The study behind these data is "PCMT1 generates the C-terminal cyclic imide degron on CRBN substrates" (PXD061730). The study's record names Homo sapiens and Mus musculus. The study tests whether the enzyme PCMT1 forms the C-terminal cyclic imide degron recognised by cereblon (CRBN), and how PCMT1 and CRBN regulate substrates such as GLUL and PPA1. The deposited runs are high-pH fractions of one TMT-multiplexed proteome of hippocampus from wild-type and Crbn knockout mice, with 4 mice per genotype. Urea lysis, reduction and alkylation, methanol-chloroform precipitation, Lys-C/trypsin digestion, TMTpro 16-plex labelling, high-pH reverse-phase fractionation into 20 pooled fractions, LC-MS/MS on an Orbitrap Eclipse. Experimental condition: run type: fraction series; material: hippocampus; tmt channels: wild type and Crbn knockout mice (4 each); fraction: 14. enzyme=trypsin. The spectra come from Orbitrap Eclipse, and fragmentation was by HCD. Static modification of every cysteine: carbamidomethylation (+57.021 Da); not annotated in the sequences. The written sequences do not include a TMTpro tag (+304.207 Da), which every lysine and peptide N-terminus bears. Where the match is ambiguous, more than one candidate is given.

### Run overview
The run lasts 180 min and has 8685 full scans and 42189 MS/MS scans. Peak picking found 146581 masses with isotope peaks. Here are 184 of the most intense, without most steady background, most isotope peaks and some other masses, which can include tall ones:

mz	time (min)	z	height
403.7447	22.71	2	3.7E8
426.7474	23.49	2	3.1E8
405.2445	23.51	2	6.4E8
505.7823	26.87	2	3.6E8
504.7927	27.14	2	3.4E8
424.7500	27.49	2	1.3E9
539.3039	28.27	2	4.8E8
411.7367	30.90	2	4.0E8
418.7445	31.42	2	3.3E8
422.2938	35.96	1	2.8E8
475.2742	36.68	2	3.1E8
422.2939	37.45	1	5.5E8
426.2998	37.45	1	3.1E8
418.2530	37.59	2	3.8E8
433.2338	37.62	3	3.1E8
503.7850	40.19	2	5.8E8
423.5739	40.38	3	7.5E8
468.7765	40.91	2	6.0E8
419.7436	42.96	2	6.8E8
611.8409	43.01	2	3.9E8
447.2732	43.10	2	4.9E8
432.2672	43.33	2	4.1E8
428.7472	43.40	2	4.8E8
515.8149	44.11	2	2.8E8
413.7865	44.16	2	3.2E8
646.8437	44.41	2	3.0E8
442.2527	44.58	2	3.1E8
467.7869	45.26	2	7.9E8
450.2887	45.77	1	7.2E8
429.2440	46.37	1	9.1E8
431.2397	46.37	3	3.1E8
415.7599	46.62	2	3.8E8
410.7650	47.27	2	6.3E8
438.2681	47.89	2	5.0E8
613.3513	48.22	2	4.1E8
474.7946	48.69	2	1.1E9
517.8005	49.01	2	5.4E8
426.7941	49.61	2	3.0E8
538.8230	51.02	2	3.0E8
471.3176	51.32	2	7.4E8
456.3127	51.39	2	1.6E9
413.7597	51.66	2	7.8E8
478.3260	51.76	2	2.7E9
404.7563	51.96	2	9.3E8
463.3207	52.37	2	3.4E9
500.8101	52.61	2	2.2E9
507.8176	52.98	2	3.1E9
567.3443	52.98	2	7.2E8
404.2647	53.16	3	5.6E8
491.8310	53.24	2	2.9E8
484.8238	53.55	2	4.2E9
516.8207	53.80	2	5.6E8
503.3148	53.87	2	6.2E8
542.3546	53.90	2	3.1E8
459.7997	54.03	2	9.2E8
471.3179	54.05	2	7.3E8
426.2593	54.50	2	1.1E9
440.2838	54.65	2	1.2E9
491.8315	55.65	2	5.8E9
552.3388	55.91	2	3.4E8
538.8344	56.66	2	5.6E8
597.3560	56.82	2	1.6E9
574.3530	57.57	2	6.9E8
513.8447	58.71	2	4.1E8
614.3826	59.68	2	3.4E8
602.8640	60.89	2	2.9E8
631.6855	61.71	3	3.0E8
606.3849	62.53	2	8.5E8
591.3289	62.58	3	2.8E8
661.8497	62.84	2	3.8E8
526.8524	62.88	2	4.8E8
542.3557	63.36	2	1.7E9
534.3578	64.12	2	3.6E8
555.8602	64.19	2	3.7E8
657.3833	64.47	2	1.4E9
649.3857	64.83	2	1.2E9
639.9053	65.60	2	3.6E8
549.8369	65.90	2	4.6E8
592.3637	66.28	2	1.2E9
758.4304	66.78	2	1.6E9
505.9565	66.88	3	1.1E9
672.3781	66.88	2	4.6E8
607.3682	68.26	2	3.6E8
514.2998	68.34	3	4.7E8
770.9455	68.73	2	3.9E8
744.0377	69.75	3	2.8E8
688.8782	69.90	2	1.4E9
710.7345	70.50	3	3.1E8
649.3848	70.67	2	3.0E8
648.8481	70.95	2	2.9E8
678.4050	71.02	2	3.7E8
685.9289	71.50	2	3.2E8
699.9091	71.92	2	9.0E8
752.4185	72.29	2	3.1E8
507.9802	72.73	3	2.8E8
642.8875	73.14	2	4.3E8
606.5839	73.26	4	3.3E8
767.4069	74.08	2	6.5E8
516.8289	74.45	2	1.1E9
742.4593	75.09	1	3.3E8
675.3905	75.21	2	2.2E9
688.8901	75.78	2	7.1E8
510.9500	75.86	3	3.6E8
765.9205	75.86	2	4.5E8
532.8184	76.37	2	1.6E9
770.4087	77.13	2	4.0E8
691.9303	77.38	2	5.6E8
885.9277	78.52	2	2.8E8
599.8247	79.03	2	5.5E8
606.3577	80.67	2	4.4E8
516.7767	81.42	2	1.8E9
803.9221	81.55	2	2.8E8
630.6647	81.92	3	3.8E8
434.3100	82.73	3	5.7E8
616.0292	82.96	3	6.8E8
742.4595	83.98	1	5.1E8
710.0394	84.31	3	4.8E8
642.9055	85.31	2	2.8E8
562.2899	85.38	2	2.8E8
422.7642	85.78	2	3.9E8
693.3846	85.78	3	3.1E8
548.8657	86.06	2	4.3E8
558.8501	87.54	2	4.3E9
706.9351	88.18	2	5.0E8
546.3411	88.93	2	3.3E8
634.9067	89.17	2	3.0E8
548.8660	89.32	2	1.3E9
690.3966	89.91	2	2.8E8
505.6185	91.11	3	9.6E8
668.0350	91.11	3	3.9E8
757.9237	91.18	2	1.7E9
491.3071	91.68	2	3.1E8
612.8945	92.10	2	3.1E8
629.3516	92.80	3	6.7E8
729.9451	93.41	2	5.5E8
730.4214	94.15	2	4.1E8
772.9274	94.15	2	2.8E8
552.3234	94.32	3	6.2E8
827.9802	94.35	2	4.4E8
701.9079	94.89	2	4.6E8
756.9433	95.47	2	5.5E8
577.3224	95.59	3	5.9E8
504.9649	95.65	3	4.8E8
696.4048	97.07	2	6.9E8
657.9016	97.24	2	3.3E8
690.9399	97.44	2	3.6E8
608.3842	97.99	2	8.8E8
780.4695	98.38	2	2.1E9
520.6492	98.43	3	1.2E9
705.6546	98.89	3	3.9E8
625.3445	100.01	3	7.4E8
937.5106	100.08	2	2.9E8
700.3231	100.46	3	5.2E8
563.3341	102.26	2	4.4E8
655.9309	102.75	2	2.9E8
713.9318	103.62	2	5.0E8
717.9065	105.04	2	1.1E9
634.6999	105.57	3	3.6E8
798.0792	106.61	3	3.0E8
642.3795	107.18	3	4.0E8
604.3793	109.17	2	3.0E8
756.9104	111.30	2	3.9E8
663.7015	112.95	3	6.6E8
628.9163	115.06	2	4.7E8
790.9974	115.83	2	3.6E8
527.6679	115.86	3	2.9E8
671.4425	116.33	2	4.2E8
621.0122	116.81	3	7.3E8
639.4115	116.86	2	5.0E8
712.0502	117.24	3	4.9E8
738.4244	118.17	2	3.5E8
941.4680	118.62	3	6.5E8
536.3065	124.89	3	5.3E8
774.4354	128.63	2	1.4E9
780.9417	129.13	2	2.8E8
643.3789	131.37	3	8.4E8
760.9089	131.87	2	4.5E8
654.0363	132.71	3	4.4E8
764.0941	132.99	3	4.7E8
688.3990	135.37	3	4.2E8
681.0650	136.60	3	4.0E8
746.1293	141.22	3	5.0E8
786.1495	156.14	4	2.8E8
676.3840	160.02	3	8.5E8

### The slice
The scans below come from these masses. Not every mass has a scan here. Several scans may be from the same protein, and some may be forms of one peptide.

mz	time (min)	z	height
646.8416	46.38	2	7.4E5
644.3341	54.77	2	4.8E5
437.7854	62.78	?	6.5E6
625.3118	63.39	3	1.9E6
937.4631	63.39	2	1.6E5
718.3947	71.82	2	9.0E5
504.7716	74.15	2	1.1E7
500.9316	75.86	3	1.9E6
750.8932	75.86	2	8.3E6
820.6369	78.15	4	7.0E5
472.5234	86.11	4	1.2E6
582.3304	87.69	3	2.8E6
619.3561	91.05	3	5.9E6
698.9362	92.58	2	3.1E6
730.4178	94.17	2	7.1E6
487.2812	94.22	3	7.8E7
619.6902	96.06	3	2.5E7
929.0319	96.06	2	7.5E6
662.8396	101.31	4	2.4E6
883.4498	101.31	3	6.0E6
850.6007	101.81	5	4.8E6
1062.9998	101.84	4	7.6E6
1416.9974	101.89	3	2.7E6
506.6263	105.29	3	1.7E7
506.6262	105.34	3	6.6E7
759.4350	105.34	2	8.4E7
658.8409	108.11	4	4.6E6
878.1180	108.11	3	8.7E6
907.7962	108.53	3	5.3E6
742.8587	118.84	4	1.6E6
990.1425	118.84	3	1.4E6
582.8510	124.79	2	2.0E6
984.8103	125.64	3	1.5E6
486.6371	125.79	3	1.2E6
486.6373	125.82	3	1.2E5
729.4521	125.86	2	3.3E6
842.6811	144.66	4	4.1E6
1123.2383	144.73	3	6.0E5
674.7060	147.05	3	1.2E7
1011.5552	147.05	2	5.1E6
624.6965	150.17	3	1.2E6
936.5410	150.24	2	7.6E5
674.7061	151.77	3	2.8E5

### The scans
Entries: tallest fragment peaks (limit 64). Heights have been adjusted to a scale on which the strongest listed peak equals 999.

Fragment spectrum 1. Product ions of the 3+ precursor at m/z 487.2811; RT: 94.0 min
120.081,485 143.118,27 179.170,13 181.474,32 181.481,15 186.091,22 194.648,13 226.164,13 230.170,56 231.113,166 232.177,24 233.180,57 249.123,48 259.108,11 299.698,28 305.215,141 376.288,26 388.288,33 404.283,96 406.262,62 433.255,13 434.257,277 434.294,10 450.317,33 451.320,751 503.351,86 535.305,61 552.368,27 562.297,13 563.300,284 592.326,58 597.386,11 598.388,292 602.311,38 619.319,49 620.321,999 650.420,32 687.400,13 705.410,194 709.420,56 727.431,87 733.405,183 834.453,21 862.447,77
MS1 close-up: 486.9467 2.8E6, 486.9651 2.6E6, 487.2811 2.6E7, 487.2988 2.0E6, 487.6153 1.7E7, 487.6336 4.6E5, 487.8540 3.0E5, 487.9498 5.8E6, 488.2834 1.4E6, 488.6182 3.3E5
Candidates:
- EEGIEFK 99%
Source protein: Dihydrolipoyl dehydrogenase, mitochondrial (Dld, O08749)
Matched peaks:
620.321	b3
451.320	y1
120.081	imm F
598.388	y2
563.300	b2
434.257	b1
705.410	a4
733.405	b4
305.215	intact tag
727.431	y3
862.447	b5
406.262	a1
535.305	a2
592.326	a3
709.420	y3-18
602.311	b3-18
299.698	y2(2+)
834.453	a5
226.164	y1(2+)
434.294	y1-17

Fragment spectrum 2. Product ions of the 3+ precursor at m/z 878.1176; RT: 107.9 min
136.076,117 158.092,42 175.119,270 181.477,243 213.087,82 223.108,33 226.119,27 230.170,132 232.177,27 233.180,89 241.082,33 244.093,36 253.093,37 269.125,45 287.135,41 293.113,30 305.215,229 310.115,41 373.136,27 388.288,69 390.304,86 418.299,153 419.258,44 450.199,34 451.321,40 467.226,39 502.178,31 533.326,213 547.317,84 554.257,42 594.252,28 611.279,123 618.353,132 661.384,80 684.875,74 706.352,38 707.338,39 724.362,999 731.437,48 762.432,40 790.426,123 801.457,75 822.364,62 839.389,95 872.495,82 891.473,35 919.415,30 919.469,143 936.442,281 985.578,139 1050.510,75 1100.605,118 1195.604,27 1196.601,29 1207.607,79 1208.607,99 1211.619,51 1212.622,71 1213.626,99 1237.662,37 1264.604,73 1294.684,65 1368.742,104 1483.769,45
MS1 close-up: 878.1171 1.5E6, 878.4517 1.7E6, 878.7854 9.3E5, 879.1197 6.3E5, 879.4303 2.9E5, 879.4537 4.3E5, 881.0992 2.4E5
Candidates:
- LDQEEMVDKPDIGSYER 99%
Source protein: DmX-like protein 2 (Dmxl2, Q8BPN8)
Matched peaks:
724.362	y6
936.442	y8
175.119	y1
305.215	intact tag
533.326	b2
418.299	b1
919.469	b5
611.279	y5
790.426	b4
136.076	imm Y
1368.742	y9
839.389	y7
390.304	a1
213.087	PD internal
661.384	b3
1050.510	b6
684.875	y9(2+)
1264.604	b8
822.364	y7-17
1483.769	y10
554.257	y4
158.092	y1-17
287.135	y2-17
762.432	a4
467.226	y3
707.338	y6-17
706.352	y6-18
244.093	DQ internal
891.473	a5
450.199	y3-17
502.178	DQEE internal
293.113	YE internal
919.415	y8-17
594.252	y5-17
373.136	DQE internal

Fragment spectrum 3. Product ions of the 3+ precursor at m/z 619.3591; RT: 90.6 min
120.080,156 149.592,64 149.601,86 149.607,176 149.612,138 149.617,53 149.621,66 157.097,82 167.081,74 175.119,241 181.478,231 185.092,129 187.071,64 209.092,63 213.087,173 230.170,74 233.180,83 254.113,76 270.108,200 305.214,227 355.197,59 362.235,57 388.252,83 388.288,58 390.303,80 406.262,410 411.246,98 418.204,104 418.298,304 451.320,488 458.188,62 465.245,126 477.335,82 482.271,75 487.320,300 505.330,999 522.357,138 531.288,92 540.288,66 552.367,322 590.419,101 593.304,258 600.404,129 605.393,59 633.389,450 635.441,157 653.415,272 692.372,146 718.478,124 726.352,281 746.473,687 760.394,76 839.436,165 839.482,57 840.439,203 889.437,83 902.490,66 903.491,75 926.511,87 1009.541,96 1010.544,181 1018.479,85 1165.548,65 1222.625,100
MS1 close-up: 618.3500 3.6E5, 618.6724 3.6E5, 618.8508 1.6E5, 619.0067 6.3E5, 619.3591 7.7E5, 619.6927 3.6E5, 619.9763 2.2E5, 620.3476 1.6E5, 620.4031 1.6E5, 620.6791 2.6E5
Candidates:
- LSLQPSSGETTK 99%
Source protein: Pro-interleukin-16 (Il16, O54824)
Matched peaks:
505.330	b2
746.473	b4
451.320	y1
552.367	y2
418.298	b1
487.320	b2-18
653.415	y3
305.214	intact tag
600.404	b3-18
718.478	a4
590.419	a3
926.511	y6
477.335	a2
390.303	a1
458.188	PSSGE internal
839.482	y5

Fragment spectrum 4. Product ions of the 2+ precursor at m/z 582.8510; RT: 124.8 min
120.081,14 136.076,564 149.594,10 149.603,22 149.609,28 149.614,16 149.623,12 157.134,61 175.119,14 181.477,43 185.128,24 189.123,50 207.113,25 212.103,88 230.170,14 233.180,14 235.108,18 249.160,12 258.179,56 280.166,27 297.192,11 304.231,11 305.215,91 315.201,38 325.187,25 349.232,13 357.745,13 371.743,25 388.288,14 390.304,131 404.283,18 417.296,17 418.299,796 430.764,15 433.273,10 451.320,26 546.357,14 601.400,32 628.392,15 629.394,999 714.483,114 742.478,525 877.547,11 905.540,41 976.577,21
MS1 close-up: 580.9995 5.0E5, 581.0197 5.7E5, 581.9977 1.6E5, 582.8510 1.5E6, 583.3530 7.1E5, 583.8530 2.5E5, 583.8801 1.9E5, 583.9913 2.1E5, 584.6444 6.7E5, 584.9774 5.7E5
Candidates:
- IPNIYAIG 95%
Source protein: Dihydrolipoyl dehydrogenase, mitochondrial (Dld, O08749)
Matched peaks:
629.394	b3
418.299	b1
136.076	imm Y
742.478	b4
390.304	a1
714.483	a4
305.215	intact tag
212.103	PN internal
157.134	AI-28 internal
189.123	y2
905.540	b5
601.400	a3
207.113	YA-28 internal
325.187	PNI internal
185.128	AI internal
976.577	b6
235.108	YA internal
877.547	a5

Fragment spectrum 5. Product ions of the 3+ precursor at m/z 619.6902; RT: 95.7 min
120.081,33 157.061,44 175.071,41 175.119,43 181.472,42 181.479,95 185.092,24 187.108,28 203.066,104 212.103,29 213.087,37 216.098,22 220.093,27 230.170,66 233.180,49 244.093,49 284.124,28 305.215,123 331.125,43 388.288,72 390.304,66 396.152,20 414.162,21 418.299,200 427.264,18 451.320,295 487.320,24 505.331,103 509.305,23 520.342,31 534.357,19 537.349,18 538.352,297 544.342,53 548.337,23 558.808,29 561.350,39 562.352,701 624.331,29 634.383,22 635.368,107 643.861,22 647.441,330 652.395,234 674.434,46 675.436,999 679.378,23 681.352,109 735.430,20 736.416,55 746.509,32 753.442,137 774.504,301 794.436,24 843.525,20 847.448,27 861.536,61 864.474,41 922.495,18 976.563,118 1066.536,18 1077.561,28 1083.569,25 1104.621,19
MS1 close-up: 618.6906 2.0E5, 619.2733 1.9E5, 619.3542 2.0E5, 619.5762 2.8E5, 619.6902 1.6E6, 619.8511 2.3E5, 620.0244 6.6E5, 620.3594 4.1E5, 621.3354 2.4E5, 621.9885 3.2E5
Candidates:
- LSGIVSDQTNSK 99%
Source protein: DmX-like protein 2 (Dmxl2, Q8BPN8)
Matched peaks:
675.436	b4
562.352	b3
647.441	a4
774.504	b5
538.352	y2
451.320	y1
652.395	y3
418.299	b1
753.442	y4
305.215	intact tag
976.563	b7
635.368	y3-17
203.066	SD internal
505.331	b2
390.304	a1
861.536	b6
736.416	y4-17
544.342	b3-18
244.093	DQ internal
331.125	SDQ internal
864.474	y5-17
175.071	SD-28 internal
746.509	a5
520.342	y2-18
187.108	VS internal
1083.569	y7
487.320	b2-18
634.383	y3-18
216.098	TN internal
735.430	y4-18
843.525	b6-18
1104.621	b8
534.357	a3
1066.536	y7-17

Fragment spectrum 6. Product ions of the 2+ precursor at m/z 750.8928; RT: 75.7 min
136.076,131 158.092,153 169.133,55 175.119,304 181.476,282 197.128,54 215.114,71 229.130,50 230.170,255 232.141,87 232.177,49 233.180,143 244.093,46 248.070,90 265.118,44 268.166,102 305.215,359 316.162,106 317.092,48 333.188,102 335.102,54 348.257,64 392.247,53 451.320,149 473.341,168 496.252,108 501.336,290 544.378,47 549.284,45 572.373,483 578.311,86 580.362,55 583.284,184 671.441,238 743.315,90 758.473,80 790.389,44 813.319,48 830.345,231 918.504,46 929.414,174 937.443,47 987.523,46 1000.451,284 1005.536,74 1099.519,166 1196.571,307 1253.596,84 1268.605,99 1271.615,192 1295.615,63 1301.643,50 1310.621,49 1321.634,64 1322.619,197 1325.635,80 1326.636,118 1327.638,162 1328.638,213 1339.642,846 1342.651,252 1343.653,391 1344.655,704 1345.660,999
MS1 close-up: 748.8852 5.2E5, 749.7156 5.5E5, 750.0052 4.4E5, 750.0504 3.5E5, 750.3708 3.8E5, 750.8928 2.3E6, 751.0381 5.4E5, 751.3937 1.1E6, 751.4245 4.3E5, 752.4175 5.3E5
Candidates:
- PVAVSCSYTGR 99%
Source protein: DmX-like protein 2 (Dmxl2, Q8BPN8)
Matched peaks:
572.373	b3
305.215	intact tag
175.119	y1
501.336	b2
1000.451	y9
671.441	b4
830.345	y7
583.284	y5
929.414	y8
473.341	a2
1099.519	y10
158.092	y1-17
136.076	imm Y
496.252	y4
316.162	y3-17
333.188	y3
743.315	y6
232.141	y2
758.473	b5
1005.536	b7
215.114	y2-17
335.102	SCS internal
317.092	SCS-18 internal
813.319	y7-17
544.378	a3
987.523	b7-18
918.504	b6

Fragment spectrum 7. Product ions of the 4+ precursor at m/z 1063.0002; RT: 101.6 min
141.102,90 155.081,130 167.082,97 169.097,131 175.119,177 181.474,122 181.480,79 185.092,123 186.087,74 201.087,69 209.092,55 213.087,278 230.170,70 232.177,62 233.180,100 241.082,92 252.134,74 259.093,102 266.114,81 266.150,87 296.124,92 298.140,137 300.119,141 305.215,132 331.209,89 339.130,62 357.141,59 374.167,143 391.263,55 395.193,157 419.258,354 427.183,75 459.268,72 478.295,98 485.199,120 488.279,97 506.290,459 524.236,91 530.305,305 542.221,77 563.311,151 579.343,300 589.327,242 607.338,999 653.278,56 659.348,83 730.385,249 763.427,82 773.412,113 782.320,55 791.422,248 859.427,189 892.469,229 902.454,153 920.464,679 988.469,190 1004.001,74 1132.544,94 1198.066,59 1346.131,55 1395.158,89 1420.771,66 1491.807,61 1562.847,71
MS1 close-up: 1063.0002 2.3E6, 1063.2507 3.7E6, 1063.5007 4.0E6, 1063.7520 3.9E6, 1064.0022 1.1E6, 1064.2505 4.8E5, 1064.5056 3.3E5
Candidates:
- NSTPSEPDSGQGPPAEEEEGEEEAAKEEAEAQGVR 99%
Source protein: Hepatoma-derived growth factor (Hdgf, P51859)
Matched peaks:
607.338	b3
920.464	b6
506.290	b2
419.258	b1
530.305	y5
579.343	a3
213.087	PD internal
730.385	y7
791.422	b5
589.327	b3-18
892.469	a6
988.469	y9
859.427	y8
175.119	y1
395.193	PPAE internal
902.454	b6-18
300.119	PDS internal
298.140	PAE internal
305.215	intact tag
169.097	PA internal
155.081	GP internal
185.092	PS internal
485.199	PDSGQ internal
773.412	b5-18
259.093	EE internal
478.295	a2
488.279	b2-18
167.082	PS-18 internal
1132.544	b8
241.082	EE-18 internal
524.236	PPAEE internal
141.102	PA-28 internal
331.209	y3
266.150	PPA internal
659.348	y6
763.427	a5
542.221	PDSGQG internal
427.183	PAEE internal
1004.001	y16(2+)
252.134	GPP internal
186.087	GQ internal
459.268	y4
1562.847	y12
201.087	AE internal
1420.771	y10
1491.807	y11
357.141	PDSG internal
653.278	PPAEEE internal
1346.131	y22(2+)
391.263	a1

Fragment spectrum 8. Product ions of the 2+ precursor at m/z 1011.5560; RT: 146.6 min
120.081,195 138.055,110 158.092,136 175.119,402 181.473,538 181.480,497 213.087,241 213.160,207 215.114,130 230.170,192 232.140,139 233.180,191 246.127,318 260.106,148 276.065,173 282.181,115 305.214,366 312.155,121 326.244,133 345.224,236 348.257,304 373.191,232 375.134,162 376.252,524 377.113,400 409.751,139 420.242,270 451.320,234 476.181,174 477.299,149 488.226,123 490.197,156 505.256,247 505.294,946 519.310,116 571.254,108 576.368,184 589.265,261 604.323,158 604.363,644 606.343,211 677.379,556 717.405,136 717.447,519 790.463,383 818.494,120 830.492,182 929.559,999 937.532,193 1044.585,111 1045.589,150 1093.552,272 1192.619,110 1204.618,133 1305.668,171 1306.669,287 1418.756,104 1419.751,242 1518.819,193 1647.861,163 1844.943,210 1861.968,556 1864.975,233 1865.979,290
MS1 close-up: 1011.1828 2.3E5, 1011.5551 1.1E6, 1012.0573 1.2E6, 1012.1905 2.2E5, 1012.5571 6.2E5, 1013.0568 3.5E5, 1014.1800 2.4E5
Candidates:
- AEVITCDVLLVCIGR 99%
Source protein: Dihydrolipoyl dehydrogenase, mitochondrial (Dld, O08749)
Matched peaks:
929.559	y8
505.294	b2
604.363	b3
376.252	b1
717.447	b4
175.119	y1
377.113	TCD internal
305.214	intact tag
348.257	a1
1093.552	b7
505.256	y4
345.224	y3
373.191	LVC internal
213.160	VI internal
576.368	a3
830.492	y7
476.181	TCDV internal
276.065	CD internal
1305.668	y11
375.134	CDV internal
604.323	y5
490.197	ITCD internal
477.299	a2
260.106	VC internal
232.140	y2
717.405	y6
158.092	y1-17
326.244	VLL internal
1204.618	y10
215.114	y2-17
488.226	y4-17
818.494	b5
1044.585	y9
1192.619	b8
1418.756	y12

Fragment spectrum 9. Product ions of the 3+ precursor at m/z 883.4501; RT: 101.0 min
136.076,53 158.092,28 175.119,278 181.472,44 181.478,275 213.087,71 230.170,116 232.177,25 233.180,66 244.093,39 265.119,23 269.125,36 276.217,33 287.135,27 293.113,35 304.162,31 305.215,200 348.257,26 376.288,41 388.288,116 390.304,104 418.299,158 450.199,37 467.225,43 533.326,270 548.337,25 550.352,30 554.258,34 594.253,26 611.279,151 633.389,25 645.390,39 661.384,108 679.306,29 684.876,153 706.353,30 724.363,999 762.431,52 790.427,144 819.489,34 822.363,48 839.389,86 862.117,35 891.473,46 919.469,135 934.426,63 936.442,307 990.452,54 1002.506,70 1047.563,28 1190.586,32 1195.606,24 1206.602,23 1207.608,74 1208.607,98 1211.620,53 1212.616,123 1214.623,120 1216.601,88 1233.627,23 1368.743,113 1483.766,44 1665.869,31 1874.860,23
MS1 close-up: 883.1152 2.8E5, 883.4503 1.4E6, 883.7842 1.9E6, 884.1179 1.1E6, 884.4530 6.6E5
Relative to scan 2, the neutral mass is about 16.00 Da heavier. Shared peaks include scan 2's y4, y5, y6, y7, y8, y9, y9(2+) and y10.
Candidates:
- LDQEEM(ox)VDKPDIGSYER 99%
Source protein: DmX-like protein 2 (Dmxl2, Q8BPN8)
Matched peaks:
724.363	y6
936.442	y8
175.119	y1
533.326	b2
305.215	intact tag
418.299	b1
684.876	y9(2+)
611.279	y5
790.427	b4
919.469	b5
1368.743	y9
661.384	b3
390.304	a1
1216.601	b8-64
839.389	y7
213.087	PD internal
1002.506	b6-64
136.076	imm Y
762.431	a4
822.363	y7-17
891.473	a5
1483.766	y10
467.225	y3
645.390	DKP internal
244.093	DQ internal
450.199	y3-17
293.113	YE internal
862.117	p-64(3+)
554.258	y4
1665.869	y12-64
304.162	y2
706.353	y6-18
158.092	y1-17
287.135	y2-17
594.253	y5-17
548.337	DK internal
633.389	a3
265.119	YE-28 internal

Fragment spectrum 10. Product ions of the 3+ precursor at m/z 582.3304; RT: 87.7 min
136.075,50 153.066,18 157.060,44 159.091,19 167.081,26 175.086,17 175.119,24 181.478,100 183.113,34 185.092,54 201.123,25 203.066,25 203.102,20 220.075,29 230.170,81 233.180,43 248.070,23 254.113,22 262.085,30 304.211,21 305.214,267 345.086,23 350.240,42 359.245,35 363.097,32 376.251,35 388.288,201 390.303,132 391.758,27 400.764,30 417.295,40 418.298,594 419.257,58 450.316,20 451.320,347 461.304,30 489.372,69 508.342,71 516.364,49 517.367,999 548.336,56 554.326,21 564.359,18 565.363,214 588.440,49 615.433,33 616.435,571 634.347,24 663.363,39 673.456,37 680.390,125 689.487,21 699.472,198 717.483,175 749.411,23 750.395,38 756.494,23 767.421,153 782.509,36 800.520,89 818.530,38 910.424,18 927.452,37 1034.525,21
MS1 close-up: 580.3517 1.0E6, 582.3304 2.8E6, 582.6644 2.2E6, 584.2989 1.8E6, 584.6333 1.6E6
Candidates:
- LVVTTCSDNK 99%
Source protein: DmX-like protein 2 (Dmxl2, Q8BPN8)
Matched peaks:
517.367	b2
418.298	b1
616.435	b3
451.320	y1
305.214	intact tag
565.363	y2
699.472	b4-18
717.483	b4
767.421	y4
390.303	a1
680.390	y3
800.520	b5-18
489.372	a2
548.336	y2-17
185.092	TT-18 internal
588.440	a3
663.363	y3-17
818.530	b5
750.395	y4-17
927.452	y5
183.113	VT-18 internal
363.097	CSD internal
262.085	TC internal
220.075	CS-28 internal
201.123	VT internal
203.066	SD internal
248.070	CS internal
345.086	CSD-18 internal
749.411	y4-18
689.487	a4
203.102	TT internal
910.424	y5-17

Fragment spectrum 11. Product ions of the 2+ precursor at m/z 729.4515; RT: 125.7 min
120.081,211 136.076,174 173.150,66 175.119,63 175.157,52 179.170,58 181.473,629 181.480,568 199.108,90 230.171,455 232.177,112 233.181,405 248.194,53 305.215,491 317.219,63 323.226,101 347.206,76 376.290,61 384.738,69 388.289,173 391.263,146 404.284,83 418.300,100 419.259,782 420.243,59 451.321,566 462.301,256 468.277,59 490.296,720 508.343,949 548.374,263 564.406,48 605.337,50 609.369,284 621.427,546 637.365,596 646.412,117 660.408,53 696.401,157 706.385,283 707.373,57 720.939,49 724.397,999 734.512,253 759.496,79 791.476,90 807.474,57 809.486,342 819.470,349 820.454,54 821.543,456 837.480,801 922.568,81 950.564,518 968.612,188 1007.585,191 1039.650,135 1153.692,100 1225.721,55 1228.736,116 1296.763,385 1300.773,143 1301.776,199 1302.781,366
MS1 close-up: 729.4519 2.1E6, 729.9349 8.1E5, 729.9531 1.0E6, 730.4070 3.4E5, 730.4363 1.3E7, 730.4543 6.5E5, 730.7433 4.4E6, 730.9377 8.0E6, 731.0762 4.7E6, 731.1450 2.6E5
Candidates:
- NAFSLLGK 99%
Source protein: DmX-like protein 2 (Dmxl2, Q8BPN8) (or a close relative)
Matched peaks:
724.397	b4
508.343	y2
837.480	b5
419.259	b1
490.296	b2
637.365	b3
451.321	y1
621.427	y3
950.564	b6
305.215	intact tag
821.543	y5
819.470	b5-18
809.486	a5
609.369	a3
706.385	b4-18
462.301	a2
734.512	y4
120.081	imm F
1007.585	b7
968.612	y6
696.401	a4
391.263	a1
1039.650	y7
922.568	a6
707.373	b4-17
820.454	b5-17
720.939	p-17(2+)

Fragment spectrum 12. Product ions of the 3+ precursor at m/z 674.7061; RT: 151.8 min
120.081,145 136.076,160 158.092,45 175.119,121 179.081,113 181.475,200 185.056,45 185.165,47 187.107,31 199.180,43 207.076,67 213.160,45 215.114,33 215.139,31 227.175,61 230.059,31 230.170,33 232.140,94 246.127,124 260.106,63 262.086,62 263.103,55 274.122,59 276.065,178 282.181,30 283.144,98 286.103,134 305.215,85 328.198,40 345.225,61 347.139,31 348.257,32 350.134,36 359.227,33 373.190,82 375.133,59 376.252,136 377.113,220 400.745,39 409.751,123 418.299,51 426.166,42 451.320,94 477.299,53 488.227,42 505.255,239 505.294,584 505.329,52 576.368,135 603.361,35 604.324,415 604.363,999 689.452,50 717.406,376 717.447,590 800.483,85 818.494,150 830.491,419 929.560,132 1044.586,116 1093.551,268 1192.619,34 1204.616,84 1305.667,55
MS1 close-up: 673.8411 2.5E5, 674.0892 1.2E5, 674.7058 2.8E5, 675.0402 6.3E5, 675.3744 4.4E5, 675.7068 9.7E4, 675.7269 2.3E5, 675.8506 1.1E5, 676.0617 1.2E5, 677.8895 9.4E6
The same neutral mass as scan 8, at another charge, but 5 min later. The peaks in common include scan 8's y4, y5, y6, y7, y8, y9, y10 and y11.
Candidates:
- AEVITCDVLLVCIGR 99%
Source protein: Dihydrolipoyl dehydrogenase, mitochondrial (Dld, O08749)
Matched peaks:
604.363	b3
717.447	b4
505.294	b2
830.491	y7
604.324	y5
717.406	y6
1093.551	b7
505.255	y4
377.113	TCD internal
276.065	CD internal
818.494	b5
376.252	b1
576.368	a3
929.560	y8
246.127	CI-28 internal
175.119	y1
1044.586	y9
232.140	y2
800.483	b5-18
305.215	intact tag
1204.616	y10
373.190	LVC internal
260.106	VC internal
262.086	TC internal
227.175	LL internal
345.225	y3
274.122	CI internal
375.133	CDV internal
1305.667	y11
477.299	a2
689.452	a4
185.165	VI-28 internal
213.160	VI internal
158.092	y1-17
199.180	LL-28 internal
488.227	y4-17
328.198	y3-17
1192.619	b8
215.114	y2-17
348.257	a1
215.139	IT internal

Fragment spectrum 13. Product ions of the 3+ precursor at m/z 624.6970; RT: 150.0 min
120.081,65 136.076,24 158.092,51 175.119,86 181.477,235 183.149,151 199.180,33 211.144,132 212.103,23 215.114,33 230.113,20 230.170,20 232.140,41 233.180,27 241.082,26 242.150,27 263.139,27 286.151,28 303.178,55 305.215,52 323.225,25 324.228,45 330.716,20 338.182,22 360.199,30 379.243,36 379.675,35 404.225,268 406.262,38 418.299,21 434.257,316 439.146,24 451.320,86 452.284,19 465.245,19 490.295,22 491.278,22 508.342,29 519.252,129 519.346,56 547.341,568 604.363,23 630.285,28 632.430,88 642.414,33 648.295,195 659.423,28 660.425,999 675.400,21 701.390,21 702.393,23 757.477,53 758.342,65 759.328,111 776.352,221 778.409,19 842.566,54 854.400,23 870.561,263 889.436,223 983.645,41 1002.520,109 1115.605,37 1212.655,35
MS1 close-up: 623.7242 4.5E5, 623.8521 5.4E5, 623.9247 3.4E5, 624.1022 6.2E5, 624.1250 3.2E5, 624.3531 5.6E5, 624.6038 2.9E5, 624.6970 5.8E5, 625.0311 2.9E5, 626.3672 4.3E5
Candidates:
- ELLPLLLQEDTAGR 99%
Source protein: Pro-interleukin-16 (Il16, O54824)
Matched peaks:
660.425	b3
547.341	b2
434.257	b1
404.225	y4
870.561	b5
889.436	y8
776.352	y7
648.295	y6
183.149	LP-28 internal
211.144	LP internal
519.252	y5
759.328	y7-17
1002.520	y9
632.430	a3
175.119	y1
758.342	y7-18
519.346	a2
303.178	y3
842.566	a5
757.477	b4
305.215	intact tag
158.092	y1-17
324.228	LLP internal
983.645	b6
232.140	y2
406.262	a1
1115.605	y10
1212.655	y11
379.675	y7-18(2+)
215.114	y2-17
642.414	b3-18
286.151	y3-17
630.285	y6-18
242.150	LQ internal
212.103	TAG-18 internal
230.113	TAG internal

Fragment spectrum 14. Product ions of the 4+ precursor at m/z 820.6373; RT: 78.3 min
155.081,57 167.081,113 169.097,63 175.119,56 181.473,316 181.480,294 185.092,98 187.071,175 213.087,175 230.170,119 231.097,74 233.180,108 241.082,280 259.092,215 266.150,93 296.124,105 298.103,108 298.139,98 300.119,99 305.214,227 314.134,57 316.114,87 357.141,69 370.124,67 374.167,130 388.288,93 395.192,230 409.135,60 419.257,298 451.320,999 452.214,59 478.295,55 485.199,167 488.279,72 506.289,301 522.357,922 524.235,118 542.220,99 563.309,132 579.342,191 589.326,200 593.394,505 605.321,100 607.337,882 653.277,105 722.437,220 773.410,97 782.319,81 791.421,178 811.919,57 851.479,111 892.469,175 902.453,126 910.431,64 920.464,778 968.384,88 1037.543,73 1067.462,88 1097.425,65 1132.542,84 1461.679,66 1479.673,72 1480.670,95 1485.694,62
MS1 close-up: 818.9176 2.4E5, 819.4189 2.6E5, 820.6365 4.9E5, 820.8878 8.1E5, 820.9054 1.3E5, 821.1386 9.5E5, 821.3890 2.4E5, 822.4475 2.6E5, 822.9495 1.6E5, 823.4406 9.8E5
Against scan 7, the neutral mass is about 969.45 Da lighter. The peaks in common include scan 7's b1, b2, b3, b5, b6 and b8. Shifted by that mass: scan 7's y10 to 451.320 (y1 here), y11 to 522.357 (y2 here), y12 to 593.394 (y3 here).
Candidates:
- NSTPSEPDSGQGPPAEEEEGEEEAAK 99%
Source protein: Hepatoma-derived growth factor (Hdgf, P51859)
Matched peaks:
451.320	y1
522.357	y2
607.337	b3
920.464	b6
593.394	y3
506.289	b2
419.257	b1
241.082	EE-18 internal
395.192	PPAE internal
305.214	intact tag
722.437	y4
259.092	EE internal
589.326	b3-18
579.342	a3
791.421	b5
892.469	a6
213.087	PD internal
187.071	EG internal
485.199	PDSGQ internal
902.453	b6-18
524.235	PPAEE internal
167.081	PS-18 internal
851.479	y5
298.103	EEG-18 internal
653.277	PPAEEE internal
296.124	PSE-18 internal
542.220	PDSGQG internal
300.119	PDS internal
298.139	PAE internal
185.092	PS internal
773.410	b5-18
266.150	PPA internal
316.114	EEG internal
1132.542	b8
231.097	EE-28 internal
1037.543	y7
488.279	b2-18
357.141	PDSG internal
1461.679	b12
169.097	PA internal
314.134	PSE internal
155.081	GP internal
478.295	a2

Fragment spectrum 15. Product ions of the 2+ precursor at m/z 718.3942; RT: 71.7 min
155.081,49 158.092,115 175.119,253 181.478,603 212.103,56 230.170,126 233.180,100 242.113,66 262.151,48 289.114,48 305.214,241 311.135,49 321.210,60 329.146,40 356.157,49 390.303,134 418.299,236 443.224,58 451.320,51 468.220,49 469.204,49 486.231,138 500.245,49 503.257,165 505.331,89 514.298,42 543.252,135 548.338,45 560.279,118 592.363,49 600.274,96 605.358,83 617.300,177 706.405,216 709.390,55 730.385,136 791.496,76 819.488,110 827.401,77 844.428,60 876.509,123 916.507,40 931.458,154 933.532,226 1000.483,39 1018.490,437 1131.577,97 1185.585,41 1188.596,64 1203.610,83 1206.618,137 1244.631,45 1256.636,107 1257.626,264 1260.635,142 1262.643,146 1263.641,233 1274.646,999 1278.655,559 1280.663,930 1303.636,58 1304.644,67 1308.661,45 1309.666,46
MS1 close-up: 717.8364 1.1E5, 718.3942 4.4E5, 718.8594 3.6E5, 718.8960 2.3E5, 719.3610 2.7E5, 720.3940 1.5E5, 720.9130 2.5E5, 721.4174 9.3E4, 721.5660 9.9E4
Candidates:
- LSSNLGGPGSSR 99%
Source protein: Protein PRRC2A (Prrc2a, Q7TSC1)
Matched peaks:
1018.490	y11
175.119	y1
305.214	intact tag
418.299	b1
933.532	b7
706.405	b4
617.300	y7
503.257	y5
931.458	y10
486.231	y5-17
730.385	y8
543.252	y6-17
390.303	a1
876.509	b6
560.279	y6
158.092	y1-17
819.488	b5
600.274	y7-17
505.331	b2
827.401	y9-17
791.496	a5
242.113	PGS internal
844.428	y9
212.103	GGP internal
709.390	p-18(2+)
592.363	b3
262.151	y2
289.114	SSN internal
329.146	PGSS internal
916.507	b7-17
1000.483	y11-18

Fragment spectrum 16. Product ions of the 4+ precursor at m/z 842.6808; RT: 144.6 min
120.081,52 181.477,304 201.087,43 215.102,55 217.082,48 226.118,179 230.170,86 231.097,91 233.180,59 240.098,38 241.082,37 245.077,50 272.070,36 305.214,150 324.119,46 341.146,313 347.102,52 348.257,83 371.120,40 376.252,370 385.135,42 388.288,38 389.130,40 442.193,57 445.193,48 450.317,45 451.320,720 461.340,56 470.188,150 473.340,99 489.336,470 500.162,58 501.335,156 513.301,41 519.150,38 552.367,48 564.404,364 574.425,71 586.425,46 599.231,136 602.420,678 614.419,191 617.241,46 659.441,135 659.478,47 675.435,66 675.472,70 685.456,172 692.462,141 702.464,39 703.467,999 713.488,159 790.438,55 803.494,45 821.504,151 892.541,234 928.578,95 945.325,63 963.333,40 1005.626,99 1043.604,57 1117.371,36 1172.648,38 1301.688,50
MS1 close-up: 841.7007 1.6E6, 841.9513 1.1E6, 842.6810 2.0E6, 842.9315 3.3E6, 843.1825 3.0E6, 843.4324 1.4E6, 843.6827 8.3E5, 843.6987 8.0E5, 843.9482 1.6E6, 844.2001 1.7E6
Candidates:
- ALLTPQDEECADGDTEVDVIAEQLK 99%
Source protein: DmX-like protein 2 (Dmxl2, Q8BPN8)
Matched peaks:
703.467	b4
451.320	y1
602.420	b3
489.336	b2
376.252	b1
564.404	y2
341.146	PQD internal
892.541	y5
226.118	PQ internal
685.456	b4-18
821.504	y4
305.214	intact tag
470.188	PQDE internal
692.462	y3
599.231	PQDEE internal
1005.626	y6
928.578	b6
231.097	TE internal
348.257	a1
574.425	a3
675.472	a4
675.435	y3-17
442.193	TPQD internal
1043.604	b7
461.340	a2
215.102	VD internal
347.102	CAD internal
1301.688	b9
245.077	DE internal
217.082	DT internal
445.193	DTEV internal
803.494	y4-18
201.087	AE internal
389.130	DGDT internal
1172.648	b8

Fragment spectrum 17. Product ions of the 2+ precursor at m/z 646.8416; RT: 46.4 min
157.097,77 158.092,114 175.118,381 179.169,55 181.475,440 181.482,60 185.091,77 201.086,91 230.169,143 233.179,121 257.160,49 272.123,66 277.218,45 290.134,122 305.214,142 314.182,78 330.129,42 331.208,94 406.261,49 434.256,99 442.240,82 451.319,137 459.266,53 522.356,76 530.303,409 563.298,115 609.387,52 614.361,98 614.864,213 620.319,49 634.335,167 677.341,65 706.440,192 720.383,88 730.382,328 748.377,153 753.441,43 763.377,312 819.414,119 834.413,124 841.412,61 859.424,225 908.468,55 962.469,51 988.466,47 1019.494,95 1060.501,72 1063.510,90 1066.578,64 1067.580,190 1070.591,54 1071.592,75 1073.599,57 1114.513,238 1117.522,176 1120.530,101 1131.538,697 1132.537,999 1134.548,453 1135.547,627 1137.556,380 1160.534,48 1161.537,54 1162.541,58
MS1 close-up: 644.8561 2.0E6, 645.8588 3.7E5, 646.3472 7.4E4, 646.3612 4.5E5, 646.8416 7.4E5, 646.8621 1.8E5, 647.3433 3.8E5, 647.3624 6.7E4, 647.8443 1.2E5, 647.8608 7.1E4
Relative to scan 7, this peptide measures about 2956.30 Da lighter. Recurring here: that scan's y1, y3, y4, y5, y7 and y8.
Candidates:
- EEAEAQGVR 99%
Source protein: Hepatoma-derived growth factor (Hdgf, P51859)
Matched peaks:
530.303	y5
175.118	y1
730.382	y7
763.377	b4
859.424	y8
634.335	b3
305.214	intact tag
834.413	b5
563.298	b2
158.092	y1-17
434.256	b1
1019.494	b7
331.208	y3
442.240	y4-17
314.182	y3-17
272.123	AEA internal
841.412	y8-18
459.266	y4
962.469	b6
257.160	y2-17
406.261	a1
330.129	EAE internal

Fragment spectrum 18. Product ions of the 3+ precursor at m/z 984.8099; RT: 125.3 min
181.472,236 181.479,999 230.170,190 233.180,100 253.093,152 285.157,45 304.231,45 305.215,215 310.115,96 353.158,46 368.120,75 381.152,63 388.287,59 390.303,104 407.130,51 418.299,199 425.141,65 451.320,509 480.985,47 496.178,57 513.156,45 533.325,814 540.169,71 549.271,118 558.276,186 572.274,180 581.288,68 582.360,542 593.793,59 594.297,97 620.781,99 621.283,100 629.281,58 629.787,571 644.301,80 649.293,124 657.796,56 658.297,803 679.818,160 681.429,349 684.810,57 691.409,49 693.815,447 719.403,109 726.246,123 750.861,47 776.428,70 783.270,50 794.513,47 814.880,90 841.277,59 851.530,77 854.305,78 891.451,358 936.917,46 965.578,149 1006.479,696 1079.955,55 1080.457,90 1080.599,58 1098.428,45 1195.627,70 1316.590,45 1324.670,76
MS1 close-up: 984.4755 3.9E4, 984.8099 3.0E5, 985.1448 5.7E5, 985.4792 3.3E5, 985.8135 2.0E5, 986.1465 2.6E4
Candidates:
- LDWGDDHDGALEEDDGGGLVMK 99%
Source protein: DmX-like protein 2 (Dmxl2, Q8BPN8)
Matched peaks:
533.325	b2
658.297	b9(2+)
1006.479	b6
629.787	b8(2+)
582.360	y2
451.320	y1
693.815	b10(2+)
891.451	b5
681.429	y3
305.215	intact tag
418.299	b1
572.274	b7(2+)
253.093	DH internal
965.578	y7
649.293	b9-18(2+)
719.403	b3
390.303	a1
621.283	b8-18(2+)+i
620.781	b8-18(2+)
310.115	HDG internal
814.880	b12(2+)
1080.457	b18(2+)+i
851.530	y5
1324.670	y10
368.120	DDH internal
776.428	b4
1195.627	y9
425.141	GDDH internal
381.152	HDGA internal
1080.599	y8
684.810	b10-18(2+)
1079.955	b18(2+)
691.409	a3
794.513	y4
936.917	b14(2+)
285.157	GGGL internal

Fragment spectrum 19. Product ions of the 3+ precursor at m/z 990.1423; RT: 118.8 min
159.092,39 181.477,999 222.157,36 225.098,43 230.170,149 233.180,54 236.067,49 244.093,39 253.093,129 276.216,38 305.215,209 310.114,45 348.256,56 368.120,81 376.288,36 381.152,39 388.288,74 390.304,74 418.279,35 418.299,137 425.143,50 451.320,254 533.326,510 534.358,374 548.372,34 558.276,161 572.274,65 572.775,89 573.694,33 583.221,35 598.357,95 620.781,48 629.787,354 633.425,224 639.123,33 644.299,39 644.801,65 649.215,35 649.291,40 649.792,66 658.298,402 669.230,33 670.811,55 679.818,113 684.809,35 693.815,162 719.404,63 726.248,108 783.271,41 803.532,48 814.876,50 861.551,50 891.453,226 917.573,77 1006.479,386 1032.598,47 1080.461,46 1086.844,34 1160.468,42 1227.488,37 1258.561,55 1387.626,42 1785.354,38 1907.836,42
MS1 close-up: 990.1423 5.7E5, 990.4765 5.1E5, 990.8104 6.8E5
Compared with scan 18, this peptide measures about 16.00 Da heavier. The peaks in common include scan 18's b5, b6, b7(2+), b8(2+), b9(2+), b10(2+), b12(2+) and y1. Moved by the same mass: that scan's y2 to 598.357.
Candidates:
- LDWGDDHDGALEEDDGGGLVM(ox)K 99%
Source protein: DmX-like protein 2 (Dmxl2, Q8BPN8)
Matched peaks:
533.326	b2
658.298	b9(2+)
1006.479	b6
534.358	y2-64
629.787	b8(2+)
451.320	y1
891.453	b5
633.425	y3-64
305.215	intact tag
693.815	b10(2+)
418.299	b1
253.093	DH internal
598.357	y2
572.775	b7(2+)+i
368.120	DDH internal
917.573	y7-64
390.304	a1
572.274	b7(2+)
719.404	b3
1258.561	b8
425.143	GDDH internal
814.876	b12(2+)
803.532	y5-64
620.781	b8-18(2+)
1032.598	y8-64
310.114	HDG internal
225.098	DH-28 internal
649.291	b9-18(2+)
381.152	HDGA internal
244.093	DGA internal
159.092	imm W
684.809	b10-18(2+)

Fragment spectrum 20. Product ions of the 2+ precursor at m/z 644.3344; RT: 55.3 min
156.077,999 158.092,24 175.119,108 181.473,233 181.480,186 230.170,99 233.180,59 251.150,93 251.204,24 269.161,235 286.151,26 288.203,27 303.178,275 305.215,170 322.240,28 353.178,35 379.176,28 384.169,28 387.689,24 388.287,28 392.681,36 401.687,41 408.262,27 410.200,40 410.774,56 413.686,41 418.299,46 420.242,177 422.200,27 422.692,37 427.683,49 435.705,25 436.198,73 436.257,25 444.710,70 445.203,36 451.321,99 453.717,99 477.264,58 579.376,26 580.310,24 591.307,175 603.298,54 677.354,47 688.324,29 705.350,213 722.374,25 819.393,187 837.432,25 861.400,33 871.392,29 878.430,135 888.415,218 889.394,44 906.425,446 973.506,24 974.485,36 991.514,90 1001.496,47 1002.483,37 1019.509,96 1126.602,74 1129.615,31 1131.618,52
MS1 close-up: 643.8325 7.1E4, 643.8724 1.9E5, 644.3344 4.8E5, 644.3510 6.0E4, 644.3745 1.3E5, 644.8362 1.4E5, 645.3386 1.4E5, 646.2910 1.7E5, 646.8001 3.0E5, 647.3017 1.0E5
Candidates:
- DGNNNSILH 99%
Source protein: DmX-like protein 2 (Dmxl2, Q8BPN8)
Matched peaks:
156.077	y1
906.425	b6
269.161	y2
888.415	b6-18
705.350	b4
819.393	b5
420.242	b1
591.307	b3
305.215	intact tag
878.430	a6
1019.509	b7
251.150	y2-18
991.514	a7
477.264	b2
1001.496	b7-18
677.354	a4
889.394	b6-17
1002.483	b7-17
688.324	b4-17

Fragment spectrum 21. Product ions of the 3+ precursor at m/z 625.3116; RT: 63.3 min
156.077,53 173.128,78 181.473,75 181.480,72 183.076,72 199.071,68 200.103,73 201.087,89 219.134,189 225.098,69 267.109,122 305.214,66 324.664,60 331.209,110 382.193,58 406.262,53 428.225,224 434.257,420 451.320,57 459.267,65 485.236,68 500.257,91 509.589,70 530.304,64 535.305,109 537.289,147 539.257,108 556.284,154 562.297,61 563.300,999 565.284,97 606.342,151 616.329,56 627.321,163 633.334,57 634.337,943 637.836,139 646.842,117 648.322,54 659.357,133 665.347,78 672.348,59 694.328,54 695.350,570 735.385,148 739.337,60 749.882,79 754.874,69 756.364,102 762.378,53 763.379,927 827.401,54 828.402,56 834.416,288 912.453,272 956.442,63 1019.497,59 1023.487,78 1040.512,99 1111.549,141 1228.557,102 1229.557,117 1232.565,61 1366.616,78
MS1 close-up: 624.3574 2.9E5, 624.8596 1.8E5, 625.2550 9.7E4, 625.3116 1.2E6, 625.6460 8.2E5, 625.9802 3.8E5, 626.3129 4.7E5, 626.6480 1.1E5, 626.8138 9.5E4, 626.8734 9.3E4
Relative to scan 17, this peptide measures about 581.24 Da heavier. The peaks in common include scan 17's b1, b2, b3, b4, b5 and b7. Moved by the same mass: that scan's y1 to 756.364 (y6 here), y3 to 912.453 (y8 here), y4 to 1040.512 (y9 here), y5 to 1111.549 (y10 here).
Candidates:
- EEAEAQGVRDHESL 99%
Source protein: Hepatoma-derived growth factor (Hdgf, P51859)
Matched peaks:
563.300	b2
634.337	b3
763.379	b4
695.350	b10(2+)
434.257	b1
834.416	b5
912.453	y8
428.225	GVRD internal
219.134	y2
556.284	y10(2+)
606.342	a3
735.385	a4
1111.549	y10
637.836	b9(2+)
267.109	HE internal
535.305	a2
756.364	y6
1040.512	y9
201.087	EA internal
1023.487	y9-17
200.103	AQ internal
183.076	EA-18 internal
754.874	b11-18(2+)
485.236	y4
305.214	intact tag
739.337	y6-17
1019.497	b7
828.402	b12(2+)
616.329	b3-18
406.262	a1

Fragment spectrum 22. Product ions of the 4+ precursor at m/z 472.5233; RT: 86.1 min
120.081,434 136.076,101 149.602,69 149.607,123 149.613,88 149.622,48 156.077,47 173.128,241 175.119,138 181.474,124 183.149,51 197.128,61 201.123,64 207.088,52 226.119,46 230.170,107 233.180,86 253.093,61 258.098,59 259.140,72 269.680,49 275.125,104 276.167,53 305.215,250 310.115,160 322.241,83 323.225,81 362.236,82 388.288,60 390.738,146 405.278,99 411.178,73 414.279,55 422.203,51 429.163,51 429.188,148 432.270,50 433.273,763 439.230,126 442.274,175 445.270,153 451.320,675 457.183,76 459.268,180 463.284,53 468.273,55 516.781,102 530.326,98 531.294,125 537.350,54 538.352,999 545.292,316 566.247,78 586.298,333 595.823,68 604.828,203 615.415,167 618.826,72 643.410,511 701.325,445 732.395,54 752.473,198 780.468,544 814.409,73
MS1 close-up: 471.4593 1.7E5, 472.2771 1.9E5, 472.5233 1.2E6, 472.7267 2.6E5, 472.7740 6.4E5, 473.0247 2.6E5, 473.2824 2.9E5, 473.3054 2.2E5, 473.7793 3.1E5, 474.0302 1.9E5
Candidates:
- QPIHHN(deam)GFISK 98%
Source protein: DmX-like protein 2 (Dmxl2, Q8BPN8)
Matched peaks:
538.352	y2
433.273	b1
451.320	y1
780.468	b4
643.410	b3
120.081	imm F
545.292	b7(2+)
305.215	intact tag
173.128	IS-28 internal
752.473	a4
459.268	b5(2+)
615.415	a3
310.115	HN(deam)G internal
390.738	b4(2+)
275.125	HH internal
516.781	b6(2+)
405.278	a1
530.326	b2
457.183	HN(deam)GF internal
618.826	b8(2+)
201.123	IS internal
253.093	HN(deam) internal
269.680	y2(2+)

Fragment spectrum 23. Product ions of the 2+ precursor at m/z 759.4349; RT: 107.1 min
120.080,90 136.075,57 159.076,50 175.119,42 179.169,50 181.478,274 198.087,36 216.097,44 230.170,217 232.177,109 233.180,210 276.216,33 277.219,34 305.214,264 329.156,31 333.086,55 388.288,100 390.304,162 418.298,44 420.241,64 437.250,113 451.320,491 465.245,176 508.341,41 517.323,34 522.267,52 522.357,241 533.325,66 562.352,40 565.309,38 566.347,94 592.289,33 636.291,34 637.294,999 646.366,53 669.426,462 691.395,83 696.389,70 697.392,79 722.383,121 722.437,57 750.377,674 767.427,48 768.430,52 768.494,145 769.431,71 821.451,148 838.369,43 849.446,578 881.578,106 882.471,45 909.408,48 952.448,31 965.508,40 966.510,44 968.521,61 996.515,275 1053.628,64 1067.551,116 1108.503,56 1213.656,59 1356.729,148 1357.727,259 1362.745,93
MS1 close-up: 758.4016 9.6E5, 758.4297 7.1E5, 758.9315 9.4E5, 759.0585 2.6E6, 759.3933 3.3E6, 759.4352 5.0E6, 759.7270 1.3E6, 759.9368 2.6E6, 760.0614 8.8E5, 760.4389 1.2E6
Candidates:
- CGDLVFAK 99%
Source protein: Hepatoma-derived growth factor (Hdgf, P51859)
Matched peaks:
637.294	b3
750.377	b4
849.446	b5
451.320	y1
669.426	y3
996.515	b6
305.214	intact tag
522.357	y2
465.245	b1
821.451	a5
768.494	y4
722.383	a4
1067.551	b7
437.250	a1
881.578	y5
120.080	imm F
1053.628	y7
968.521	a6
522.267	b2

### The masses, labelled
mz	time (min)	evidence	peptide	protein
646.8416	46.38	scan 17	EEAEAQGVR	Hdgf
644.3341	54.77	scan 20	DGNNNSILH	Dmxl2
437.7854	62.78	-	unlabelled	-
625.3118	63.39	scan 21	EEAEAQGVRDHESL	Hdgf
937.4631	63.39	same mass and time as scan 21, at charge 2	EEAEAQGVRDHESL	Hdgf
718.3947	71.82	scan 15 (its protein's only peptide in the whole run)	LSSNLGGPGSSR	Prrc2a (rests on one peptide)
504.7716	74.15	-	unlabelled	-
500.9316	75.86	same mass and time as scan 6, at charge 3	PVAVSCSYTGR	Dmxl2
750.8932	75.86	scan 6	PVAVSCSYTGR	Dmxl2
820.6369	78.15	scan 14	NSTPSEPDSGQGPPAEEEEGEEEAAK	Hdgf
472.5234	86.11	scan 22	QPIHHN(deam)GFISK	Dmxl2
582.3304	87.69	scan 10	LVVTTCSDNK	Dmxl2
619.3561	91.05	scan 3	LSLQPSSGETTK	Il16
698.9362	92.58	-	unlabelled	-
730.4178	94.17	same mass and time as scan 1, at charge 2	EEGIEFK	Dld
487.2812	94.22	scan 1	EEGIEFK	Dld
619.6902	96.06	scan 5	LSGIVSDQTNSK	Dmxl2
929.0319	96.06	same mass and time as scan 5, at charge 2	LSGIVSDQTNSK	Dmxl2
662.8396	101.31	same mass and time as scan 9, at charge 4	LDQEEM(ox)VDKPDIGSYER	Dmxl2
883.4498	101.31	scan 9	LDQEEM(ox)VDKPDIGSYER	Dmxl2
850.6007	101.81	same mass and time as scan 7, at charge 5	NSTPSEPDSGQGPPAEEEEGEEEAAKEEAEAQGVR	Hdgf
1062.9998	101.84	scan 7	NSTPSEPDSGQGPPAEEEEGEEEAAKEEAEAQGVR	Hdgf
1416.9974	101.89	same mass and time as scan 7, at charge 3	NSTPSEPDSGQGPPAEEEEGEEEAAKEEAEAQGVR	Hdgf
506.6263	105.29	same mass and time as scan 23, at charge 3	CGDLVFAK	Hdgf
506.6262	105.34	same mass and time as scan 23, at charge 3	CGDLVFAK	Hdgf
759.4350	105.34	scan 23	CGDLVFAK	Hdgf
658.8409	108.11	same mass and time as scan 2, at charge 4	LDQEEMVDKPDIGSYER	Dmxl2
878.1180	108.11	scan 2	LDQEEMVDKPDIGSYER	Dmxl2
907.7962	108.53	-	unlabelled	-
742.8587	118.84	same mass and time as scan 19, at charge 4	LDWGDDHDGALEEDDGGGLVM(ox)K	Dmxl2
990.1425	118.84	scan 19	LDWGDDHDGALEEDDGGGLVM(ox)K	Dmxl2
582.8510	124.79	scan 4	IPNIYAIG	Dld
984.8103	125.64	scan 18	LDWGDDHDGALEEDDGGGLVMK	Dmxl2
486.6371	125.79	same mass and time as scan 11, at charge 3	NAFSLLGK	Dmxl2 (or a close relative)
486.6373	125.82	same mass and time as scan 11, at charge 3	NAFSLLGK	Dmxl2 (or a close relative)
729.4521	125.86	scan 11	NAFSLLGK	Dmxl2 (or a close relative)
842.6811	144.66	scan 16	ALLTPQDEECADGDTEVDVIAEQLK	Dmxl2
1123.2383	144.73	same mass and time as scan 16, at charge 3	ALLTPQDEECADGDTEVDVIAEQLK	Dmxl2
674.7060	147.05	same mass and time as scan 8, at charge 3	AEVITCDVLLVCIGR	Dld
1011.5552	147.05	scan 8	AEVITCDVLLVCIGR	Dld
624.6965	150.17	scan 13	ELLPLLLQEDTAGR	Il16
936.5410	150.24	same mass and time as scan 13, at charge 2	ELLPLLLQEDTAGR	Il16
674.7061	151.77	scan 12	AEVITCDVLLVCIGR	Dld

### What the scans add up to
- Scans 1, 4, 8 and 12: 3 peptides of Dihydrolipoyl dehydrogenase, mitochondrial (Dld, O08749). These scans cover residues 301-315, 347-354 and 411-417 of its 509 residues.
- Scans 2, 5, 6, 9, 10, 11, 16, 18, 19, 20 and 22: 9 peptides of DmX-like protein 2 (Dmxl2, Q8BPN8). These scans cover residues 901-909, 1015-1024, 1072-1082, 1089-1099, 1198-1209, 1710-1717, 1975-1996, 2014-2038 and 2105-2121 of its 3032 residues. 1 of the peptides could also come from a close relative.
- Scans 3 and 13: 2 peptides of Pro-interleukin-16 (Il16, O54824). These scans cover residues 637-650 and 856-867 of its 1322 residues.
- Scans 7, 14, 17, 21 and 23: 5 peptides of Hepatoma-derived growth factor (Hdgf, P51859). These scans cover residues 12-19 and 198-237 of its 237 residues.